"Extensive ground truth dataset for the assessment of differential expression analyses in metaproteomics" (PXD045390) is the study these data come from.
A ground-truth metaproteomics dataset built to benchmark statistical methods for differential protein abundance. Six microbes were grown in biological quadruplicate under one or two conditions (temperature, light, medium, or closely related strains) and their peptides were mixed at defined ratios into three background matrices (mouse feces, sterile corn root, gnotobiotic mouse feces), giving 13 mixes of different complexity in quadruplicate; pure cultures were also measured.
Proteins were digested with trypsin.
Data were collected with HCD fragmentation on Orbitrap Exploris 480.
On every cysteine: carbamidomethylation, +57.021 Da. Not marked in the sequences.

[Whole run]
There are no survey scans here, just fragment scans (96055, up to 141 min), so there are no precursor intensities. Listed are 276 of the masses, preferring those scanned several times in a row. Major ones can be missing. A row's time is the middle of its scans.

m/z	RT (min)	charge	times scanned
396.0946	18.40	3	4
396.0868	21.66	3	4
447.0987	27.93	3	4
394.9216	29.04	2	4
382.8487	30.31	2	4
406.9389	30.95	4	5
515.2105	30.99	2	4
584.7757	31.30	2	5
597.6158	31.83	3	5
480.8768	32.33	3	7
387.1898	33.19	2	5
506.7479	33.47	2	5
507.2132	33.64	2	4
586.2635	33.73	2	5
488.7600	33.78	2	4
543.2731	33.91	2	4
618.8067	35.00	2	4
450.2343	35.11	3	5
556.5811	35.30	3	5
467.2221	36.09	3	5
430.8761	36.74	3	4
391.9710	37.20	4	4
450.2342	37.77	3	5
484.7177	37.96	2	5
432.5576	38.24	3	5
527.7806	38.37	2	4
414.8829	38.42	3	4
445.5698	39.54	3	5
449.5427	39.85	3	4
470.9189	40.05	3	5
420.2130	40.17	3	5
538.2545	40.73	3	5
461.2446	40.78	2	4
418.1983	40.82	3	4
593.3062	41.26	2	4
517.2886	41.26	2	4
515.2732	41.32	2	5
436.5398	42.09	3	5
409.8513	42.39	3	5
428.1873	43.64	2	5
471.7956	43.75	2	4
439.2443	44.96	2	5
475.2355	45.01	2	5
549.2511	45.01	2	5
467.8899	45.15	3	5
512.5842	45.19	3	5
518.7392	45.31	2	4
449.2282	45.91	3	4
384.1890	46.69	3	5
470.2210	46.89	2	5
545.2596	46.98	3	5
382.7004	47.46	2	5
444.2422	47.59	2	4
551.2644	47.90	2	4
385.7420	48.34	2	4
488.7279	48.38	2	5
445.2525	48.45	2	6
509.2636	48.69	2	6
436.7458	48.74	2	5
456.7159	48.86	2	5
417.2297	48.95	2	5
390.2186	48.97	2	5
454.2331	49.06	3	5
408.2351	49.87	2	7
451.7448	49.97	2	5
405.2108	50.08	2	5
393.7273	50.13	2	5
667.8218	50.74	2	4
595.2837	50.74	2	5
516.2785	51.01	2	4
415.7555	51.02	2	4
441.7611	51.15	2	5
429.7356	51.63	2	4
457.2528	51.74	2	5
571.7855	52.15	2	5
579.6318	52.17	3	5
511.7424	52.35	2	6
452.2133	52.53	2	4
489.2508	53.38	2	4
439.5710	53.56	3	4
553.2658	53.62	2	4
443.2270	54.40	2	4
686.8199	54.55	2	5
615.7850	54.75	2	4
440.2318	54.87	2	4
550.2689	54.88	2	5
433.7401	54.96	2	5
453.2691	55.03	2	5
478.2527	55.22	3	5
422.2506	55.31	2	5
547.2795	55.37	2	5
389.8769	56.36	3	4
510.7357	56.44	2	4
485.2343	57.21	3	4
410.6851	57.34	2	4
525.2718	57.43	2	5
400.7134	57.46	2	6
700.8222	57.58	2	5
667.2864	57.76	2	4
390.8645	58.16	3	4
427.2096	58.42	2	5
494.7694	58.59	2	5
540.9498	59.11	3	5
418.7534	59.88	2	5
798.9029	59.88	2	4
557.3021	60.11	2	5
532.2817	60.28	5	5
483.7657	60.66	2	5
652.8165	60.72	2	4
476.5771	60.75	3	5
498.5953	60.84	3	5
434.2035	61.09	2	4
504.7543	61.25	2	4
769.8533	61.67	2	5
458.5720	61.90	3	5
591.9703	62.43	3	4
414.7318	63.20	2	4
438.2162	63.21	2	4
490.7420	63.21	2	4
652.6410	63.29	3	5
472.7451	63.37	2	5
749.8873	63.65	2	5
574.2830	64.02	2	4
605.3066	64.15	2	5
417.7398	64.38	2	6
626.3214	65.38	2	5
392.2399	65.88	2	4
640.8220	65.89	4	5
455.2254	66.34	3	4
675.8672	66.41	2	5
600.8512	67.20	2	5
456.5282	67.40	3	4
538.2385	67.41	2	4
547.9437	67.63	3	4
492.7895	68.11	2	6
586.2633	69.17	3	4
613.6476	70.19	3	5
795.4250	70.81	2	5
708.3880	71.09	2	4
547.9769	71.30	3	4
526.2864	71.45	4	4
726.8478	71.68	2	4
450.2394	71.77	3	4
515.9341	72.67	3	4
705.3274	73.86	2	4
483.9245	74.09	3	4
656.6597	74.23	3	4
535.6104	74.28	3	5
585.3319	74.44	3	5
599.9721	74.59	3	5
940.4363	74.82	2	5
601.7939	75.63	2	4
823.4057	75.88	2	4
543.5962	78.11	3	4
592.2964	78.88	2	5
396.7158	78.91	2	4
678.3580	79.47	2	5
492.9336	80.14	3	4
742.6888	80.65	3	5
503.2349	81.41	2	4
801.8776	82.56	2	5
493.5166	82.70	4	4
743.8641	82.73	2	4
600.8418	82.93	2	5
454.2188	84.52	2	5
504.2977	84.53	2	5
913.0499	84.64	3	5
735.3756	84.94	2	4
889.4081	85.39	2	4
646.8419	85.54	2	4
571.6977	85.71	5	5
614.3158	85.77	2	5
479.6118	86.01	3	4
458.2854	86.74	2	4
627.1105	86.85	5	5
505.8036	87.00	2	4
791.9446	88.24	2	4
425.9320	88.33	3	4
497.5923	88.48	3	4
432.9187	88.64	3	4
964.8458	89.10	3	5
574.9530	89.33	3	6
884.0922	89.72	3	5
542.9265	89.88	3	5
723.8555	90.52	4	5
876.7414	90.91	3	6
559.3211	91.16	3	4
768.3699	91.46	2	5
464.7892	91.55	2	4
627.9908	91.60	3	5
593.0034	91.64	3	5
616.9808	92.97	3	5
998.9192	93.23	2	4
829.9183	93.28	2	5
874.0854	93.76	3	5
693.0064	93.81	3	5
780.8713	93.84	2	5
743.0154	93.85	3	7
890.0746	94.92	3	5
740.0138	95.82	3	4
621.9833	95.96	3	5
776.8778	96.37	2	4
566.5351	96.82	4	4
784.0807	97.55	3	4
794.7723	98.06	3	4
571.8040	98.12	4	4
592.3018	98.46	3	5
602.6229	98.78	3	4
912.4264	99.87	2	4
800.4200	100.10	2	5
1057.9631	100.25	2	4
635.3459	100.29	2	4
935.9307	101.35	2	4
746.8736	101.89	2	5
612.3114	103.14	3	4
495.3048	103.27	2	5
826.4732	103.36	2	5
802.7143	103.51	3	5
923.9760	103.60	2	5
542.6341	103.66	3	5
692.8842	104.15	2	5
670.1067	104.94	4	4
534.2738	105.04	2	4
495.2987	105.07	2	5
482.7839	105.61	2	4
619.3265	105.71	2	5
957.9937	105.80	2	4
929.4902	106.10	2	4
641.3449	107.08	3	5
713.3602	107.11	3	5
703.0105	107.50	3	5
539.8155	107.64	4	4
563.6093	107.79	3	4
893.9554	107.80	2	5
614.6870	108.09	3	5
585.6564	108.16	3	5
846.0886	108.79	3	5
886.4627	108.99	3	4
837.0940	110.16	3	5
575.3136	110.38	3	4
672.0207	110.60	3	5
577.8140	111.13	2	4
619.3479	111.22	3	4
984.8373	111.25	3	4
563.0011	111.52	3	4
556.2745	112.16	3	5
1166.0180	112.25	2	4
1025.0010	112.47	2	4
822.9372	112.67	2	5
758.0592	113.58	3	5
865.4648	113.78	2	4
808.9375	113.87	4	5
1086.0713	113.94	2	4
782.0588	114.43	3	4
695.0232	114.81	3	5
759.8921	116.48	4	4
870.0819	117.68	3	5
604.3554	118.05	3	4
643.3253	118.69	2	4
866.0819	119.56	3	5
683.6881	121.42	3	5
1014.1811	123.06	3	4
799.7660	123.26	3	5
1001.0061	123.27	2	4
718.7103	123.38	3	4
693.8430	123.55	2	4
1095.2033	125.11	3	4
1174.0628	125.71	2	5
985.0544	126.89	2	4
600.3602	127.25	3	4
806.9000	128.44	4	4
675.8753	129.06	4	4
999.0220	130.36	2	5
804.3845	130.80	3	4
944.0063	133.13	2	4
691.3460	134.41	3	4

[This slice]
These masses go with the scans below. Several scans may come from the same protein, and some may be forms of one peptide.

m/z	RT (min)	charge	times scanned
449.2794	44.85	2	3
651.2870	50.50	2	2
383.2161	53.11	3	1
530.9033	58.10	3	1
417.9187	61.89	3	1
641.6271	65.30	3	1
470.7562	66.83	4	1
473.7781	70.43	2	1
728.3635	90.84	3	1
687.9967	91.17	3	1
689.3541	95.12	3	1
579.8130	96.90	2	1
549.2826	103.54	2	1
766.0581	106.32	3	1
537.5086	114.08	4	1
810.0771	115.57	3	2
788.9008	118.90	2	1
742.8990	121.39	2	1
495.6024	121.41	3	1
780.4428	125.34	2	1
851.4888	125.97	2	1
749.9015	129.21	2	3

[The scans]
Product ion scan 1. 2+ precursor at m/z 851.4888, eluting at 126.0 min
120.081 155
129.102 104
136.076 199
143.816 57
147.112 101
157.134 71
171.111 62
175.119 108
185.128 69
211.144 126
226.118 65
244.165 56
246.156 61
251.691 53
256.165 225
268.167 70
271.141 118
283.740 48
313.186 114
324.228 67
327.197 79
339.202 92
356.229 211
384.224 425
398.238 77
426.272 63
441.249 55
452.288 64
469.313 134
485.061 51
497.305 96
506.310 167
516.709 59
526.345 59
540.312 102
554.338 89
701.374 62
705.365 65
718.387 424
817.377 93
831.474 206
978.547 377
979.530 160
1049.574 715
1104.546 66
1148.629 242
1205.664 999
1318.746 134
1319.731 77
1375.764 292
Candidate: AALAGIGVAFIPDFIAR
Confidence in the match: secure
Other candidates: none close
Peaks accounted for: [(175.119, "y1+"), (246.156, "y2+"), (506.310, "y4+"), (718.387, "y6+"), (831.474, "y7+"), (978.547, "y8+"), (1049.574, "y9+"), (1148.629, "y10+"), (1205.664, "y11+"), (1318.746, "y12+"), (1375.764, "y13+"), (256.165, "b3+"), (327.197, "b4+"), (384.224, "b5+"), (497.305, "b6+"), (554.338, "b7+"), (701.374, "y6-NH3+"), (356.229, "a5+"), (469.313, "a6+"), (157.134, "internal AL-CO"), (171.111, "internal GI"), (185.128, "internal AL"), (211.144, "internal IP"), (313.186, "internal ALAG"), (120.081, "immonium F")]

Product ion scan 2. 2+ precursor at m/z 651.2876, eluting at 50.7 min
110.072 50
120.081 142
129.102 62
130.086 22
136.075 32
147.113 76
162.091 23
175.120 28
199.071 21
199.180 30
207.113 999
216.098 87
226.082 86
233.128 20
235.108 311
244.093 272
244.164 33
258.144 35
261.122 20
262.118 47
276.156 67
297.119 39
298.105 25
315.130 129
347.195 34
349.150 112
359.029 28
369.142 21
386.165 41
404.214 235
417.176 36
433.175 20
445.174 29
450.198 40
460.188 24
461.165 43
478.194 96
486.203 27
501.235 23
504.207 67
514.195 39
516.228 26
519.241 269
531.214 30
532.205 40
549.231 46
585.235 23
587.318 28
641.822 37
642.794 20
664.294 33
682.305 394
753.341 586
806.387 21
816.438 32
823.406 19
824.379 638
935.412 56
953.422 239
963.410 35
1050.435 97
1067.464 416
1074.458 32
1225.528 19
Candidate: no peptide assigned

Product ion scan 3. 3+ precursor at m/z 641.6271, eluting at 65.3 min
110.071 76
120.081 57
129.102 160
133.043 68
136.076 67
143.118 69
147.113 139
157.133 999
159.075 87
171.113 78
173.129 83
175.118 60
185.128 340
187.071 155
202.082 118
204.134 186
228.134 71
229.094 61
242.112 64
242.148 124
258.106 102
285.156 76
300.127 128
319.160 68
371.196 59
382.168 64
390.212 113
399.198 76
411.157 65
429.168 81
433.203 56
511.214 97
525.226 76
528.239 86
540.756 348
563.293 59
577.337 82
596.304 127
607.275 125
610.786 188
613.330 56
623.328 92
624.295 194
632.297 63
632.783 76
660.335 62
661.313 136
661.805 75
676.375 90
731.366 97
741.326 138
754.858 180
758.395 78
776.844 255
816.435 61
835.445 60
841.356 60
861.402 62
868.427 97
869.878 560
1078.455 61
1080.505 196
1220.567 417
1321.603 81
Candidate: ALGEACTPSYDRPDGWK
Confidence in the match: secure
Other candidates: none close
Peaks accounted for: [(147.113, "y1+"), (390.212, "y3+"), (758.395, "y6+"), (1220.567, "y10+"), (610.786, "y10++"), (661.313, "y11++"), (741.326, "y12++"), (776.844, "y13++"), (869.878, "y15++"), (185.128, "b2+"), (242.148, "b3+"), (371.196, "b4+"), (129.102, "y1-H2O+"), (157.133, "a2+"), (143.118, "internal LG-CO"), (159.075, "internal GE-CO"), (171.113, "internal LG"), (187.071, "internal GE"), (258.106, "internal GEA"), (133.043, "immonium C(cam)"), (136.076, "immonium Y")]

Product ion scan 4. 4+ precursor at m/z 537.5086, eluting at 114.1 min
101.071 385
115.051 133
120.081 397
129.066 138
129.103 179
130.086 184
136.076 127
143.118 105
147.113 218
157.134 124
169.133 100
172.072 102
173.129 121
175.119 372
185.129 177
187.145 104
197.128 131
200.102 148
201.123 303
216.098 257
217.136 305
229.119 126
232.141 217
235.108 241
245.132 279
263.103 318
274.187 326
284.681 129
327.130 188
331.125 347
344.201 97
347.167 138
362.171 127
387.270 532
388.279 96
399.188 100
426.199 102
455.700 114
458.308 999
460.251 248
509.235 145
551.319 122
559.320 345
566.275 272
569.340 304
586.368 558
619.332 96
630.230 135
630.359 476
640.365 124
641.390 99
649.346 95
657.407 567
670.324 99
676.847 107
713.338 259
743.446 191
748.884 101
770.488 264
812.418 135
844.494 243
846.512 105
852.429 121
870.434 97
Candidate: no confident match
Some peaks fit a peptide that may have been co-isolated: MIVPNDVTIAVIDGR [z=3] - y1+ 175.119, y2+ 232.141, b2+ 245.132, b3+ 344.201, y3+ 347.167, y4+ 460.251, y5+ 559.320, y6+ 630.359, b6+ 670.324, y7+ 743.446, y8+ 844.494, b8+ 870.434

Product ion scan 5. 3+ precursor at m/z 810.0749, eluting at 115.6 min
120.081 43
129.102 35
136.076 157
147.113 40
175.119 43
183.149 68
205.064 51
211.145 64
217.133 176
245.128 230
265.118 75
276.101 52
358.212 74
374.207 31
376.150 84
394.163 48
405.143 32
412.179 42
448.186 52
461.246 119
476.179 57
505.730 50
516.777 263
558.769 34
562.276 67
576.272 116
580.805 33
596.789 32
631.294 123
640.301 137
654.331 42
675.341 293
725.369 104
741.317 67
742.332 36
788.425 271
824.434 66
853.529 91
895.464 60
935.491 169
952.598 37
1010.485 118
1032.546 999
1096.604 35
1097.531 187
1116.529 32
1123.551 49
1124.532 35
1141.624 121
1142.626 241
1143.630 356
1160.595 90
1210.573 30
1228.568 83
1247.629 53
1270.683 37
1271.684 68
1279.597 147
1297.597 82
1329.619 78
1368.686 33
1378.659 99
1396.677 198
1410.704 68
Candidate: YPDLDHPTALSSVPFIVDTNAR
Confidence in the match: secure
Other candidates: none close
Peaks accounted for: [(175.119, "y1+"), (461.246, "y4+"), (576.272, "y5+"), (675.341, "y6+"), (788.425, "y7+"), (935.491, "y8+"), (1032.546, "y9+"), (516.777, "y9++"), (376.150, "b3+"), (741.317, "b6+"), (505.730, "b9++"), (1123.551, "b10+"), (562.276, "b10++"), (1210.573, "b11+"), (1297.597, "b12+"), (1396.677, "b13+"), (596.789, "b11-H2O++"), (1279.597, "b12-H2O+"), (640.301, "b12-H2O++"), (1378.659, "b13-H2O+"), (1368.686, "a13+"), (217.133, "internal PF-CO"), (245.128, "internal PF"), (358.212, "internal PFI"), (120.081, "immonium F"), (136.076, "immonium Y")]

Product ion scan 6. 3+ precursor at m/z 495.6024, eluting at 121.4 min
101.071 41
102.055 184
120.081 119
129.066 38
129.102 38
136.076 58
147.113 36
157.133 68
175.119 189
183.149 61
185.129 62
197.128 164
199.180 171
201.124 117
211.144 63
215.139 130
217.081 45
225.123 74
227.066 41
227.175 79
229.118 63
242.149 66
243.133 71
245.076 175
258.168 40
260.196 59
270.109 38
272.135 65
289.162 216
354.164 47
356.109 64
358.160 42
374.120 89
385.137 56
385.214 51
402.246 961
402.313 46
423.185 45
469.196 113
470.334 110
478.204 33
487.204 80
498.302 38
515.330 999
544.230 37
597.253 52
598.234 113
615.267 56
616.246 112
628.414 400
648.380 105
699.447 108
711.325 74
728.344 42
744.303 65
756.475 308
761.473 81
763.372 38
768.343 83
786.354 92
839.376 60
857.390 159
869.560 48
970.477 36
Candidate: ELEDELGALLLNR
Confidence in the match: secure
Other candidates: none close
Peaks accounted for: [(175.119, "y1+"), (289.162, "y2+"), (402.246, "y3+"), (515.330, "y4+"), (258.168, "y4++"), (628.414, "y5+"), (699.447, "y6+"), (756.475, "y7+"), (869.560, "y8+"), (243.133, "b2+"), (487.204, "b4+"), (616.246, "b5+"), (786.354, "b7+"), (857.390, "b8+"), (970.477, "b9+"), (272.135, "y2-NH3+"), (498.302, "y4-NH3+"), (225.123, "b2-H2O+"), (354.164, "b3-H2O+"), (469.196, "b4-H2O+"), (598.234, "b5-H2O+"), (711.325, "b6-H2O+"), (768.343, "b7-H2O+"), (839.376, "b8-H2O+"), (102.055, "a1+"), (215.139, "a2+"), (101.071, "internal GA-CO"), (129.066, "internal GA"), (157.133, "internal AL-CO"), (185.129, "internal AL"), (199.180, "internal LL-CO"), (217.081, "internal ED-CO"), (227.066, "internal ED-H2O"), (227.175, "internal LL"), (242.149, "internal LGA"), (245.076, "internal ED"), (356.109, "internal EDE-H2O"), (358.160, "internal LED"), (374.120, "internal EDE")]

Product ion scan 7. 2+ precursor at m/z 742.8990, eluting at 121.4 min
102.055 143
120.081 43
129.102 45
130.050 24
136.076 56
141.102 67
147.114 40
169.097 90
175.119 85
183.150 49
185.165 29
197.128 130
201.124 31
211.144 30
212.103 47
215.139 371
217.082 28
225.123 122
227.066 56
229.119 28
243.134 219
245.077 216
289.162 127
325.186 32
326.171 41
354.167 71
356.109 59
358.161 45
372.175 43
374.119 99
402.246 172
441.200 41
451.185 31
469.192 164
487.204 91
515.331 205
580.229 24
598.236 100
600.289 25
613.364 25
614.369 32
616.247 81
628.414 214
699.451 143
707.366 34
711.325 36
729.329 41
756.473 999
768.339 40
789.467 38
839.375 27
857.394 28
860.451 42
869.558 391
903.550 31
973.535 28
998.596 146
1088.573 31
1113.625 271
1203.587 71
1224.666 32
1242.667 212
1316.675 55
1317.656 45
The same neutral mass as scan 6, in a different charge state and at about the same time. Recurring here: scan 6's y1+, y2+, y3+, y4+, y5+, y6+, y7+ and y8+.
Candidate: ELEDELGALLLNR
Confidence in the match: secure
Other candidates: none close
Peaks accounted for: [(175.119, "y1+"), (289.162, "y2+"), (402.246, "y3+"), (515.331, "y4+"), (628.414, "y5+"), (699.451, "y6+"), (756.473, "y7+"), (869.558, "y8+"), (998.596, "y9+"), (1113.625, "y10+"), (1242.667, "y11+"), (243.134, "b2+"), (372.175, "b3+"), (487.204, "b4+"), (616.247, "b5+"), (729.329, "b6+"), (857.394, "b8+"), (1224.666, "y11-H2O+"), (225.123, "b2-H2O+"), (354.167, "b3-H2O+"), (469.192, "b4-H2O+"), (598.236, "b5-H2O+"), (711.325, "b6-H2O+"), (768.339, "b7-H2O+"), (839.375, "b8-H2O+"), (102.055, "a1+"), (215.139, "a2+"), (217.082, "internal ED-CO"), (227.066, "internal ED-H2O"), (245.077, "internal ED"), (356.109, "internal EDE-H2O"), (358.161, "internal LED"), (374.119, "internal EDE")]

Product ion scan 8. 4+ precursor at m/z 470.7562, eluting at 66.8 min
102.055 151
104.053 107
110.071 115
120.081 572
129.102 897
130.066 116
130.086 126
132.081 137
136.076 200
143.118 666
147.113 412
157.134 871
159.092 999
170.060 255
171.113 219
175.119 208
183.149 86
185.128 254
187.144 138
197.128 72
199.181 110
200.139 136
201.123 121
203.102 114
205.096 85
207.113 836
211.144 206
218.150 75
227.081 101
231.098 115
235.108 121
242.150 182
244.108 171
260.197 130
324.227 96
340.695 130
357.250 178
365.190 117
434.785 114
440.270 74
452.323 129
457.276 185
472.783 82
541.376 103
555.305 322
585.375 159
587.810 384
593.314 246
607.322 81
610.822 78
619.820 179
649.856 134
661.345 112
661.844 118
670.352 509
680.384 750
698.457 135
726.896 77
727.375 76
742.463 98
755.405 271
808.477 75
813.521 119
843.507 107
Candidate: ALWGITETEAKPGTHIR
Confidence in the match: secure
Other candidates: none close
Peaks accounted for: [(175.119, "y1+"), (680.384, "y6+"), (340.695, "y6++"), (808.477, "y7+"), (555.305, "y10++"), (670.352, "y12++"), (726.896, "y13++"), (755.405, "y14++"), (185.128, "b2+"), (610.822, "y11-H2O++"), (661.345, "y12-H2O++"), (661.844, "y12-NH3++"), (157.134, "a2+"), (102.055, "immonium E"), (110.071, "immonium H"), (159.092, "immonium W")]

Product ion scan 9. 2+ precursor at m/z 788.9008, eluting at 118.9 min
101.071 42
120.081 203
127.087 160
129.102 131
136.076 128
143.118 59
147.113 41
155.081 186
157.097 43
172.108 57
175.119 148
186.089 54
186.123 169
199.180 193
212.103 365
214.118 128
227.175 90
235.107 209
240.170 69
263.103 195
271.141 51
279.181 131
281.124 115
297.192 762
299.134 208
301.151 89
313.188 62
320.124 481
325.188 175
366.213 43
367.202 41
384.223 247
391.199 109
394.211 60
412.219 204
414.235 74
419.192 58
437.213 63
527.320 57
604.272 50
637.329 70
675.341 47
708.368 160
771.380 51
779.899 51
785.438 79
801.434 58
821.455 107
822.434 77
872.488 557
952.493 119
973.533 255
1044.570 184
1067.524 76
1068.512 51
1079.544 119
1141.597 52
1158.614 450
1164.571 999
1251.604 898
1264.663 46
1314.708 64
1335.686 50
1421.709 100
Candidate: GPGISPDMIATVFDR via the M+1 peak
Confidence in the match: secure
Other candidates: none close
Peaks accounted for: [(175.119, "y1+"), (437.213, "y3+"), (637.329, "y5+"), (708.368, "y6+"), (821.455, "y7+"), (952.493, "y8+"), (1067.524, "y9+"), (1164.571, "y10+"), (1251.604, "y11+"), (1421.709, "y13+"), (155.081, "b2+"), (212.103, "b3+"), (325.188, "b4+"), (412.219, "b5+"), (394.211, "b5-H2O+"), (127.087, "a2+"), (297.192, "a4+"), (384.223, "a5+"), (120.081, "immonium F")]

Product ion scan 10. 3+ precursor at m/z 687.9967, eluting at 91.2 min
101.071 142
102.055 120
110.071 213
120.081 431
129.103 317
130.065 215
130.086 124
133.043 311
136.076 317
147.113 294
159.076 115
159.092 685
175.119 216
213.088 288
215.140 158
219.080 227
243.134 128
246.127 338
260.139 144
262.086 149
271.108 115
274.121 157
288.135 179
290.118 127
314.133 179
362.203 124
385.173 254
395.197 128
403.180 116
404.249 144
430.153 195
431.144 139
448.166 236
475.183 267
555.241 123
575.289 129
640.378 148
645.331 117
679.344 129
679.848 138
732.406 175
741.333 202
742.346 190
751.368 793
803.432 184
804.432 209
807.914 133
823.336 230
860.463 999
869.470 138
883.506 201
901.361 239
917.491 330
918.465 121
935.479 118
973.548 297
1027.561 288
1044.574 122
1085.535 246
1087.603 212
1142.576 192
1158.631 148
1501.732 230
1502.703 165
Candidate: WTCLPDFDGSGSVHVTGVK
Confidence in the match: secure
Other candidates: none close
Peaks accounted for: [(147.113, "y1+"), (404.249, "y4+"), (640.378, "y6+"), (883.506, "y9+"), (1027.561, "y11+"), (1142.576, "y12+"), (645.331, "y13++"), (1501.732, "y15+"), (751.368, "y15++"), (807.914, "y16++"), (288.135, "b2+"), (448.166, "b3+"), (129.103, "y1-H2O+"), (130.086, "y1-NH3+"), (430.153, "b3-H2O+"), (260.139, "a2+"), (475.183, "internal PDFD"), (110.071, "immonium H"), (120.081, "immonium F"), (133.043, "immonium C(cam)"), (159.092, "immonium W")]

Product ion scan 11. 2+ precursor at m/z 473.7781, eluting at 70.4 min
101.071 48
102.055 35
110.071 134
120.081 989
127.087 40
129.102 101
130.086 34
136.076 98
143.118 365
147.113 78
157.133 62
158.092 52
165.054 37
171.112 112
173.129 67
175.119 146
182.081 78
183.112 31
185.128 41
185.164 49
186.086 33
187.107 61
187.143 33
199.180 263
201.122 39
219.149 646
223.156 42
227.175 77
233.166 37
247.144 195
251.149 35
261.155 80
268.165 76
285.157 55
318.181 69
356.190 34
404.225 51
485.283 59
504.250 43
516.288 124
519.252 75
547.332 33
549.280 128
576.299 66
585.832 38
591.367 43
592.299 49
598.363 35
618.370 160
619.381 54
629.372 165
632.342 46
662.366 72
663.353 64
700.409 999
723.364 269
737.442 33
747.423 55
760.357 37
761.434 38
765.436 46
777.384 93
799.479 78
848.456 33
Candidate: FVALNNLR
Confidence in the match: secure
Other candidates: none close
Peaks accounted for: [(175.119, "y1+"), (516.288, "y4+"), (629.372, "y5+"), (700.409, "y6+"), (799.479, "y7+"), (247.144, "b2+"), (318.181, "b3+"), (158.092, "y1-NH3+"), (219.149, "a2+"), (143.118, "internal VA-CO"), (157.133, "internal AL-CO"), (171.112, "internal VA"), (185.128, "internal AL"), (120.081, "immonium F")]

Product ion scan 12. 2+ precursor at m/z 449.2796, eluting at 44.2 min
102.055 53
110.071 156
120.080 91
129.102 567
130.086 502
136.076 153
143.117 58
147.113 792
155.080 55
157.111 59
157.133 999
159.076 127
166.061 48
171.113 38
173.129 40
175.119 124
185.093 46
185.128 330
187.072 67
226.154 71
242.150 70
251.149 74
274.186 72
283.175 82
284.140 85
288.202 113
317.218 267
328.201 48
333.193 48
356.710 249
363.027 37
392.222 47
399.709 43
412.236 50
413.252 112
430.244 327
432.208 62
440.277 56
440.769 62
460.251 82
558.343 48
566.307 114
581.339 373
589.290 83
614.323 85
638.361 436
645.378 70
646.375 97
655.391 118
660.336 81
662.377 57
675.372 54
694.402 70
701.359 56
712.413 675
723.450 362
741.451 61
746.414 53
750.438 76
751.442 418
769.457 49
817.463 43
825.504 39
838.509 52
Candidate: RPLVDGIK
Confidence in the match: probable
Other candidates: none close
Peaks accounted for: [(147.113, "y1+"), (317.218, "y3+"), (741.451, "y7+"), (581.339, "b5+"), (638.361, "b6+"), (751.442, "b7+"), (129.102, "y1-H2O+"), (130.086, "y1-NH3+"), (723.450, "a7+"), (440.277, "precursor-H2O++"), (440.769, "precursor-NH3++")]
Probably mixed in: ALGPKPWK [z=2] - b2+ 185.128, b3+ 242.150, y2+ 333.193, y3+ 430.244, y4+ 558.343, y5+ 655.391, y6+ 712.413

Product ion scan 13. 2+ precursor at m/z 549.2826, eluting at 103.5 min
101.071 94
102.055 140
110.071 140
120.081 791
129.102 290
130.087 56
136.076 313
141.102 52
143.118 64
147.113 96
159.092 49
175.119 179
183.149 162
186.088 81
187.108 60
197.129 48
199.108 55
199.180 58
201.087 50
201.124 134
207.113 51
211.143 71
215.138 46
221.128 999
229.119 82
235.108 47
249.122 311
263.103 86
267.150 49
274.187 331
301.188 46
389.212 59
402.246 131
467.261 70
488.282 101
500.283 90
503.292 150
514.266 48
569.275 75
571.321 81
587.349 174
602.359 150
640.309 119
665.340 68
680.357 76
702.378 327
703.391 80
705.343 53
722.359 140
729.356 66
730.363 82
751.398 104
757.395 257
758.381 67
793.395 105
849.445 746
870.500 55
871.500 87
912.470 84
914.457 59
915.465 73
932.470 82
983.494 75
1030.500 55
Candidate: TFFDVVDVR
Confidence in the match: secure
Other candidates: none close
Peaks accounted for: [(175.119, "y1+"), (274.187, "y2+"), (389.212, "y3+"), (488.282, "y4+"), (587.349, "y5+"), (702.378, "y6+"), (849.445, "y7+"), (249.122, "b2+"), (221.128, "a2+"), (235.108, "internal FD-CO"), (263.103, "internal FD"), (120.081, "immonium F")]
Probably mixed in: LKEFGIDEIVTGIGR [z=3] - y4+ 402.246, y5+ 503.292, y6+ 602.359, b8+ 932.470

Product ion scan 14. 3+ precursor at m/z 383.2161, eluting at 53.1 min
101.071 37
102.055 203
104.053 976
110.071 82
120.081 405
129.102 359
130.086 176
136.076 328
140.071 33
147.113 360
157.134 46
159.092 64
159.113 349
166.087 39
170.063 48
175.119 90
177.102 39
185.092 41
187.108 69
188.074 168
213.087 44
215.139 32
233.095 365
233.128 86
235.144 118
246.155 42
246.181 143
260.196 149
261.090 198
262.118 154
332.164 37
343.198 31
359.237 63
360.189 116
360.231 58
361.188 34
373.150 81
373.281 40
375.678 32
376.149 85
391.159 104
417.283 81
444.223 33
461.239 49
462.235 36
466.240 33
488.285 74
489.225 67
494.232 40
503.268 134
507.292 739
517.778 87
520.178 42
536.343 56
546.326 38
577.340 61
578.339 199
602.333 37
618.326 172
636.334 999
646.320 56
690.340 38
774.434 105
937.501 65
Candidate: LPYDIEAAKK
Confidence in the match: uncertain
Other candidates: LPYDLEAAKK - uncertain
Mass alone cannot separate the I and L versions.
Peaks accounted for (top candidate): [(147.113, "y1+"), (417.283, "y4+"), (546.326, "y5+"), (774.434, "y7+"), (937.501, "y8+"), (517.778, "y9++"), (129.102, "y1-H2O+"), (130.086, "y1-NH3+"), (102.055, "immonium E"), (136.076, "immonium Y")]

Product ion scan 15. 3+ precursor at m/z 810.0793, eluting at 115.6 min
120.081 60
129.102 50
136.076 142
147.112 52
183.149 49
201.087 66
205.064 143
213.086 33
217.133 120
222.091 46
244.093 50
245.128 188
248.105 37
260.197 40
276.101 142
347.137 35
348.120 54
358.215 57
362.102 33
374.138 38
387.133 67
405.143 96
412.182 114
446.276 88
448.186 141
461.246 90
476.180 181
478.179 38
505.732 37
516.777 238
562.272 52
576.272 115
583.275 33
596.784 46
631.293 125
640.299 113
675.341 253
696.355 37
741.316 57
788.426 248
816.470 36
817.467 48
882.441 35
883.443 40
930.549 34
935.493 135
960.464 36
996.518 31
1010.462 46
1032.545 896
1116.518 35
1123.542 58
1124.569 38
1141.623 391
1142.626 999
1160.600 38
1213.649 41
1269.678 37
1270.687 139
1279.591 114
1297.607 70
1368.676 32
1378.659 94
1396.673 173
The same precursor as scan 5 and at about the same time. The peaks in common include that scan's b13+, y4+, y5+, y6+, y7+, y8+, y9+ and y9++.
Candidate: YPDLDHPTALSSVPFIVDTNAR
Confidence in the match: probable
Other candidates: none close
Peaks accounted for: [(461.246, "y4+"), (576.272, "y5+"), (675.341, "y6+"), (788.426, "y7+"), (935.493, "y8+"), (1032.545, "y9+"), (516.777, "y9++"), (741.316, "b6+"), (1010.462, "b9+"), (505.732, "b9++"), (1123.542, "b10+"), (562.272, "b10++"), (1297.607, "b12+"), (1396.673, "b13+"), (1124.569, "y21-NH3++"), (596.784, "b11-H2O++"), (1279.591, "b12-H2O+"), (640.299, "b12-H2O++"), (1378.659, "b13-H2O+"), (1368.676, "a13+"), (213.086, "internal PD"), (217.133, "internal PF-CO"), (245.128, "internal PF"), (358.215, "internal PFI"), (120.081, "immonium F"), (136.076, "immonium Y")]
Probably mixed in: AEM[Oxidation]GAPDLADAIWLK [z=2] - y1+ 147.112, b2+ 201.087, y2+ 260.197, b3+ 348.120, b4+ 405.143, y3+ 446.276, b5+ 476.180, y10+ 1141.623, y12+ 1269.678

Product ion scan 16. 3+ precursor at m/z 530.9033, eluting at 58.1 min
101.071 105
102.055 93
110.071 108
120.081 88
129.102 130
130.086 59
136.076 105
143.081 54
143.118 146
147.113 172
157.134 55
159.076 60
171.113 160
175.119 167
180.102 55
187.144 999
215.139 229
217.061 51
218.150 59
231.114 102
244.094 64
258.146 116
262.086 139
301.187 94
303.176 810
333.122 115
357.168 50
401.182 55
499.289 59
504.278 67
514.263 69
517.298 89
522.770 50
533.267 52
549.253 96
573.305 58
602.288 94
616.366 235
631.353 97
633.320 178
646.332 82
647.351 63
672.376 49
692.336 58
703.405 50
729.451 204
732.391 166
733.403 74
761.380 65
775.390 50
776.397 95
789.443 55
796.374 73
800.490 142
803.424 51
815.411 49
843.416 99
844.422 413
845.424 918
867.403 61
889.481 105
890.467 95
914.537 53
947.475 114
Candidate: QFSMTEAGHTYYR
Confidence in the match: probable
Other candidates: none close
Peaks accounted for: [(175.119, "y1+"), (602.288, "y4+"), (796.374, "y6+"), (867.403, "y7+"), (549.253, "y9++"), (101.071, "a1+"), (102.055, "immonium E"), (110.071, "immonium H"), (120.081, "immonium F"), (136.076, "immonium Y")]
Probably mixed in: LGSAVESLER [z=2] - b2+ 171.113, b3+ 258.146, y4+ 504.278, y5+ 633.320, y6+ 732.391, y7+ 803.424, y9+ 947.475

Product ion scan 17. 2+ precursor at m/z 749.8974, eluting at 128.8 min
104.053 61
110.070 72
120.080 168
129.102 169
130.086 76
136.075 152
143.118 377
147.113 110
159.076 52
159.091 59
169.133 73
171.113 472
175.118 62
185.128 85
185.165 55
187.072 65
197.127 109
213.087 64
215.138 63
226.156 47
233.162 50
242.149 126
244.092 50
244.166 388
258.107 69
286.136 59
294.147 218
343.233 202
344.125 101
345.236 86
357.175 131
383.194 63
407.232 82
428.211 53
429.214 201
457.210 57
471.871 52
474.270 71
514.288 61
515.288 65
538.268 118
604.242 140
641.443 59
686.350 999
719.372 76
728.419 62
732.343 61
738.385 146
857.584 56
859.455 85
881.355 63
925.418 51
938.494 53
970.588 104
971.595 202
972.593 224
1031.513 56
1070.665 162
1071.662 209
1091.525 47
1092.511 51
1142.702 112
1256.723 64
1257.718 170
Candidate: unassigned

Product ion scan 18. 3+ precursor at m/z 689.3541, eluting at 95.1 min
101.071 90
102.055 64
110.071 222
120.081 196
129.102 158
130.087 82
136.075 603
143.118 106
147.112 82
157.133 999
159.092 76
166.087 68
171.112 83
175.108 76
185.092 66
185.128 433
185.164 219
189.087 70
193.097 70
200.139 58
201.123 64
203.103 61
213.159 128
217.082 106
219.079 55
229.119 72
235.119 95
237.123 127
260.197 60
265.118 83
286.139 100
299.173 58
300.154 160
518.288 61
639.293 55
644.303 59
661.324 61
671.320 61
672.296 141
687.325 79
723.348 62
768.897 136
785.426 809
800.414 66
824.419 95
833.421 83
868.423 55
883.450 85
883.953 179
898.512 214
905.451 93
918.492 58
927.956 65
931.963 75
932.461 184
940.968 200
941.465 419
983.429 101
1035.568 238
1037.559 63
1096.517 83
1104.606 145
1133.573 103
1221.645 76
Candidate: ALDTQSDLWHLPNGQTLR via the M+1 peak
Confidence in the match: probable
Other candidates: none close
Peaks accounted for: [(785.426, "y7+"), (898.512, "y8+"), (1035.568, "y9+"), (518.288, "y9++"), (1221.645, "y10+"), (768.897, "y13++"), (883.450, "y15++"), (940.968, "y16++"), (185.128, "b2+"), (300.154, "b3+"), (824.419, "y14-NH3++"), (931.963, "y16-H2O++"), (932.461, "y16-NH3++"), (157.133, "a2+"), (189.087, "internal DT-CO"), (201.123, "internal LD-CO"), (217.082, "internal DT"), (229.119, "internal LD"), (101.071, "immonium Q"), (110.071, "immonium H"), (159.092, "immonium W"), (883.953, "y15++ iso1"), (941.465, "y16++ iso1")]

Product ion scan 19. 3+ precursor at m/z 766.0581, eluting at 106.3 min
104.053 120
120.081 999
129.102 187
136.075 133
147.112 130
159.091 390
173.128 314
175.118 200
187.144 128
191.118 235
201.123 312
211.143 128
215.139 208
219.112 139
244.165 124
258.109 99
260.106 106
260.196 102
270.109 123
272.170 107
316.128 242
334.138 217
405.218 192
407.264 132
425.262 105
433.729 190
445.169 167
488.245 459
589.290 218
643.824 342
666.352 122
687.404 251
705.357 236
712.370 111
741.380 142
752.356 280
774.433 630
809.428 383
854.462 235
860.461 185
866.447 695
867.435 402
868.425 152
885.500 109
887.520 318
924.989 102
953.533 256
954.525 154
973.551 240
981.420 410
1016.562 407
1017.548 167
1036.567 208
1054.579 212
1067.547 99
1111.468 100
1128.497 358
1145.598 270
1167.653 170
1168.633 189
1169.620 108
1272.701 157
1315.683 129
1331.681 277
Candidate: KPIESGELVTLFNDYTPTDR via the M+1 peak
Confidence in the match: secure
Other candidates: none close
Peaks accounted for: [(175.118, "y1+"), (488.245, "y4+"), (589.290, "y5+"), (752.356, "y6+"), (981.420, "y8+"), (1128.497, "y9+"), (741.380, "b7+"), (854.462, "b8+"), (953.533, "b9+"), (1054.579, "b10+"), (1167.653, "b11+"), (1111.468, "y9-NH3+"), (1036.567, "b10-H2O+"), (120.081, "immonium F"), (136.075, "immonium Y")]

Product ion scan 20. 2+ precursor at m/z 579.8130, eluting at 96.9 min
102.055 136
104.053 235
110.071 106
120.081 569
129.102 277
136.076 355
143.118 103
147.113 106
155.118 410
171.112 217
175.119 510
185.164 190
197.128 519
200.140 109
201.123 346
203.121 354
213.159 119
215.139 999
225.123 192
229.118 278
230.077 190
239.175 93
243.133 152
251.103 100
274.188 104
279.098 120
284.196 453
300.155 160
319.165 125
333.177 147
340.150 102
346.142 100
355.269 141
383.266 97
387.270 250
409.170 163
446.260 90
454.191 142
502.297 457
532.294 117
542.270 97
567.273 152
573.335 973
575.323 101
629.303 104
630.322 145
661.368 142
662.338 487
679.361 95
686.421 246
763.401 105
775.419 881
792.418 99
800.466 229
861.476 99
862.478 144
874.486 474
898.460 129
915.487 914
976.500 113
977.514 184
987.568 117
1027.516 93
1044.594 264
Candidate: EIDNLADLVR via the M+1 peak
Confidence in the match: secure
Other candidates: none close
Peaks accounted for: [(175.119, "y1+"), (274.188, "y2+"), (387.270, "y3+"), (502.297, "y4+"), (573.335, "y5+"), (686.421, "y6+"), (800.466, "y7+"), (915.487, "y8+"), (243.133, "b2+"), (898.460, "y8-NH3+"), (225.123, "b2-H2O+"), (340.150, "b3-H2O+"), (454.191, "b4-H2O+"), (567.273, "b5-H2O+"), (102.055, "a1+"), (215.139, "a2+"), (300.155, "internal LAD")]

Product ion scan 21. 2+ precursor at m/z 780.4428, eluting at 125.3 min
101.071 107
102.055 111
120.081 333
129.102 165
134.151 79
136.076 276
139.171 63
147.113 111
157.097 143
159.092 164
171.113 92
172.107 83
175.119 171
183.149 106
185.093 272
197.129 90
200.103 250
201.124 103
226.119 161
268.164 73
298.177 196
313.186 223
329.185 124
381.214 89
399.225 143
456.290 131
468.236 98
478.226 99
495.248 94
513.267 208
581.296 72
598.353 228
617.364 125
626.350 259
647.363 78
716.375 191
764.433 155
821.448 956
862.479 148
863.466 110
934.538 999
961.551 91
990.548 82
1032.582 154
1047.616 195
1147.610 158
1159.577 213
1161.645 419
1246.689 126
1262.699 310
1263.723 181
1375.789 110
Candidate: SPLTNIIGFTDLLR
Confidence in the match: secure
Other candidates: none close
Peaks accounted for: [(175.119, "y1+"), (617.364, "y5+"), (764.433, "y6+"), (821.448, "y7+"), (934.538, "y8+"), (1047.616, "y9+"), (1161.645, "y10+"), (1262.699, "y11+"), (1375.789, "y12+"), (185.093, "b2+"), (298.177, "b3+"), (399.225, "b4+"), (513.267, "b5+"), (626.350, "b6+"), (381.214, "b4-H2O+"), (495.248, "b5-H2O+"), (157.097, "a2+"), (598.353, "a6+"), (171.113, "internal IG"), (329.185, "internal LTN"), (120.081, "immonium F")]

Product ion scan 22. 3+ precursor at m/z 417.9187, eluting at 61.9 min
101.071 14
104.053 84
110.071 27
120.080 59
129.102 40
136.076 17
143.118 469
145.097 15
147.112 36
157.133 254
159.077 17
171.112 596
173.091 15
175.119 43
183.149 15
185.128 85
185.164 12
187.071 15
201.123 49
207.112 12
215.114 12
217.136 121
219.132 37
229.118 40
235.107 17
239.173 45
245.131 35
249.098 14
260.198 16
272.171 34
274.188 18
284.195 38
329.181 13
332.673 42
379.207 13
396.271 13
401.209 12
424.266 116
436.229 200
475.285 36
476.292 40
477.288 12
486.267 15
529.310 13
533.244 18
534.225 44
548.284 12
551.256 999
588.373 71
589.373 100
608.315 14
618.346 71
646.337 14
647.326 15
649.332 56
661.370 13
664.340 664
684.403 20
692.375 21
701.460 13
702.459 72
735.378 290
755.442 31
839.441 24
Candidate: unknown

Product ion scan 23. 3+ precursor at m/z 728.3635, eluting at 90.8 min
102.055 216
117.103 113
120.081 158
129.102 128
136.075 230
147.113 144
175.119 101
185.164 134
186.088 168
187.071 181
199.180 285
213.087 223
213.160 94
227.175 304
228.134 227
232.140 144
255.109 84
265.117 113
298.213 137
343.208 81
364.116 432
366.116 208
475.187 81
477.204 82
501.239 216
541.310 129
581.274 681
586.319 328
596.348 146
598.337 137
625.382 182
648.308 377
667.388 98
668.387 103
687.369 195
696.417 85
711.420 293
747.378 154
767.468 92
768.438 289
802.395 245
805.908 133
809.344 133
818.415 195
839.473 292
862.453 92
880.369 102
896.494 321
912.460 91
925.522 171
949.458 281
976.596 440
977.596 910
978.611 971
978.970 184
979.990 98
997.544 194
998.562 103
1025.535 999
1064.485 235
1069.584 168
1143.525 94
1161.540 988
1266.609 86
Candidate: VQGETIDHLSEGVAVFGPDGR
Confidence in the match: probable
Other candidates: none close
Peaks accounted for: [(175.119, "y1+"), (232.140, "y2+"), (501.239, "y5+"), (648.308, "y6+"), (747.378, "y7+"), (818.415, "y8+"), (228.134, "b2+"), (102.055, "immonium E"), (120.081, "immonium F")]
Probably mixed in: GRDVIGLGAGEPDFDTPDNIK [z=3] - y1+ 147.113, b5+ 541.310, y5+ 586.319, y6+ 687.369, b8+ 768.438, y7+ 802.395, b9+ 839.473, b10+ 896.494, y8+ 949.458, b11+ 1025.535, y9+ 1064.485, y10+ 1161.540

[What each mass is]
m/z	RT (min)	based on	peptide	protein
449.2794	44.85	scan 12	RPLVDGIK	Substrate-binding component of ABC transporter (Q1M5R0)
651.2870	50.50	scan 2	no label	-
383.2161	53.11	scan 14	LPYDIEAAKK (I or L uncertain)	Substrate-binding component of ABC transporter (Q1M5R0)
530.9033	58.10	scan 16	QFSMTEAGHTYYR	HTH-type transcriptional regulator TtuA (Q1MBN7)
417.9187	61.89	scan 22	no label	-
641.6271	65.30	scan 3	ALGEACTPSYDRPDGWK	histidine kinase (Q1MNC7)
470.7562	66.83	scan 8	ALWGITETEAKPGTHIR	histidine kinase (Q1MNC7)
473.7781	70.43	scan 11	FVALNNLR	histidine kinase (Q1MNC7)
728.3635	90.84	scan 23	VQGETIDHLSEGVAVFGPDGR	histidine kinase (Q1MNC7)
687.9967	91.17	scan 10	WTCLPDFDGSGSVHVTGVK	Substrate-binding component of ABC transporter (Q1M5R0)
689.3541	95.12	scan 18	ALDTQSDLWHLPNGQTLR via the M+1 peak	histidine kinase (Q1MNC7)
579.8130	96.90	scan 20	EIDNLADLVR via the M+1 peak	HTH-type transcriptional regulator TtuA (Q1MBN7)
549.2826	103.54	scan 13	TFFDVVDVR	histidine kinase (Q1MNC7)
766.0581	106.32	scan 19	KPIESGELVTLFNDYTPTDR via the M+1 peak	HTH-type transcriptional regulator TtuA (Q1MBN7)
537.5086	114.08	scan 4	no label	-
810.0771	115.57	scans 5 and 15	YPDLDHPTALSSVPFIVDTNAR	HTH-type transcriptional regulator TtuA (Q1MBN7)
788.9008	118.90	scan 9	GPGISPDMIATVFDR via the M+1 peak	histidine kinase (Q1MNC7)
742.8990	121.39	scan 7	ELEDELGALLLNR	HTH-type transcriptional regulator TtuA (Q1MBN7)
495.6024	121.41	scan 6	ELEDELGALLLNR	HTH-type transcriptional regulator TtuA (Q1MBN7)
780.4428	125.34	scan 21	SPLTNIIGFTDLLR	histidine kinase (Q1MNC7)
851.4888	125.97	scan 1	AALAGIGVAFIPDFIAR	HTH-type transcriptional regulator TtuA (Q1MBN7)
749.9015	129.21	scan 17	no label	-

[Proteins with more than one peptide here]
- Scans 1, 5, 6, 7, 15, 16, 19 and 20: 6 peptides of HTH-type transcriptional regulator TtuA (RL4157, Q1MBN7, Rhizobium johnstonii). These scans cover residues 39-51, 55-67, 75-84, 175-196 and 230-266 of its 297 residues.
- Scans 3, 8, 9, 11, 13, 18, 21 and 23: 8 peptides of histidine kinase (RL0030, Q1MNC7, Rhizobium johnstonii). These scans cover residues 227-234, 332-340, 445-462, 496-516, 526-559, 643-656 and 788-802 of its 861 residues.
- Scans 10, 12 and 14: 3 peptides of Substrate-binding component of ABC transporter (pRL110476, Q1M5R0, Rhizobium johnstonii). These scans cover residues 116-134, 223-230 and 339-348 of its 514 residues.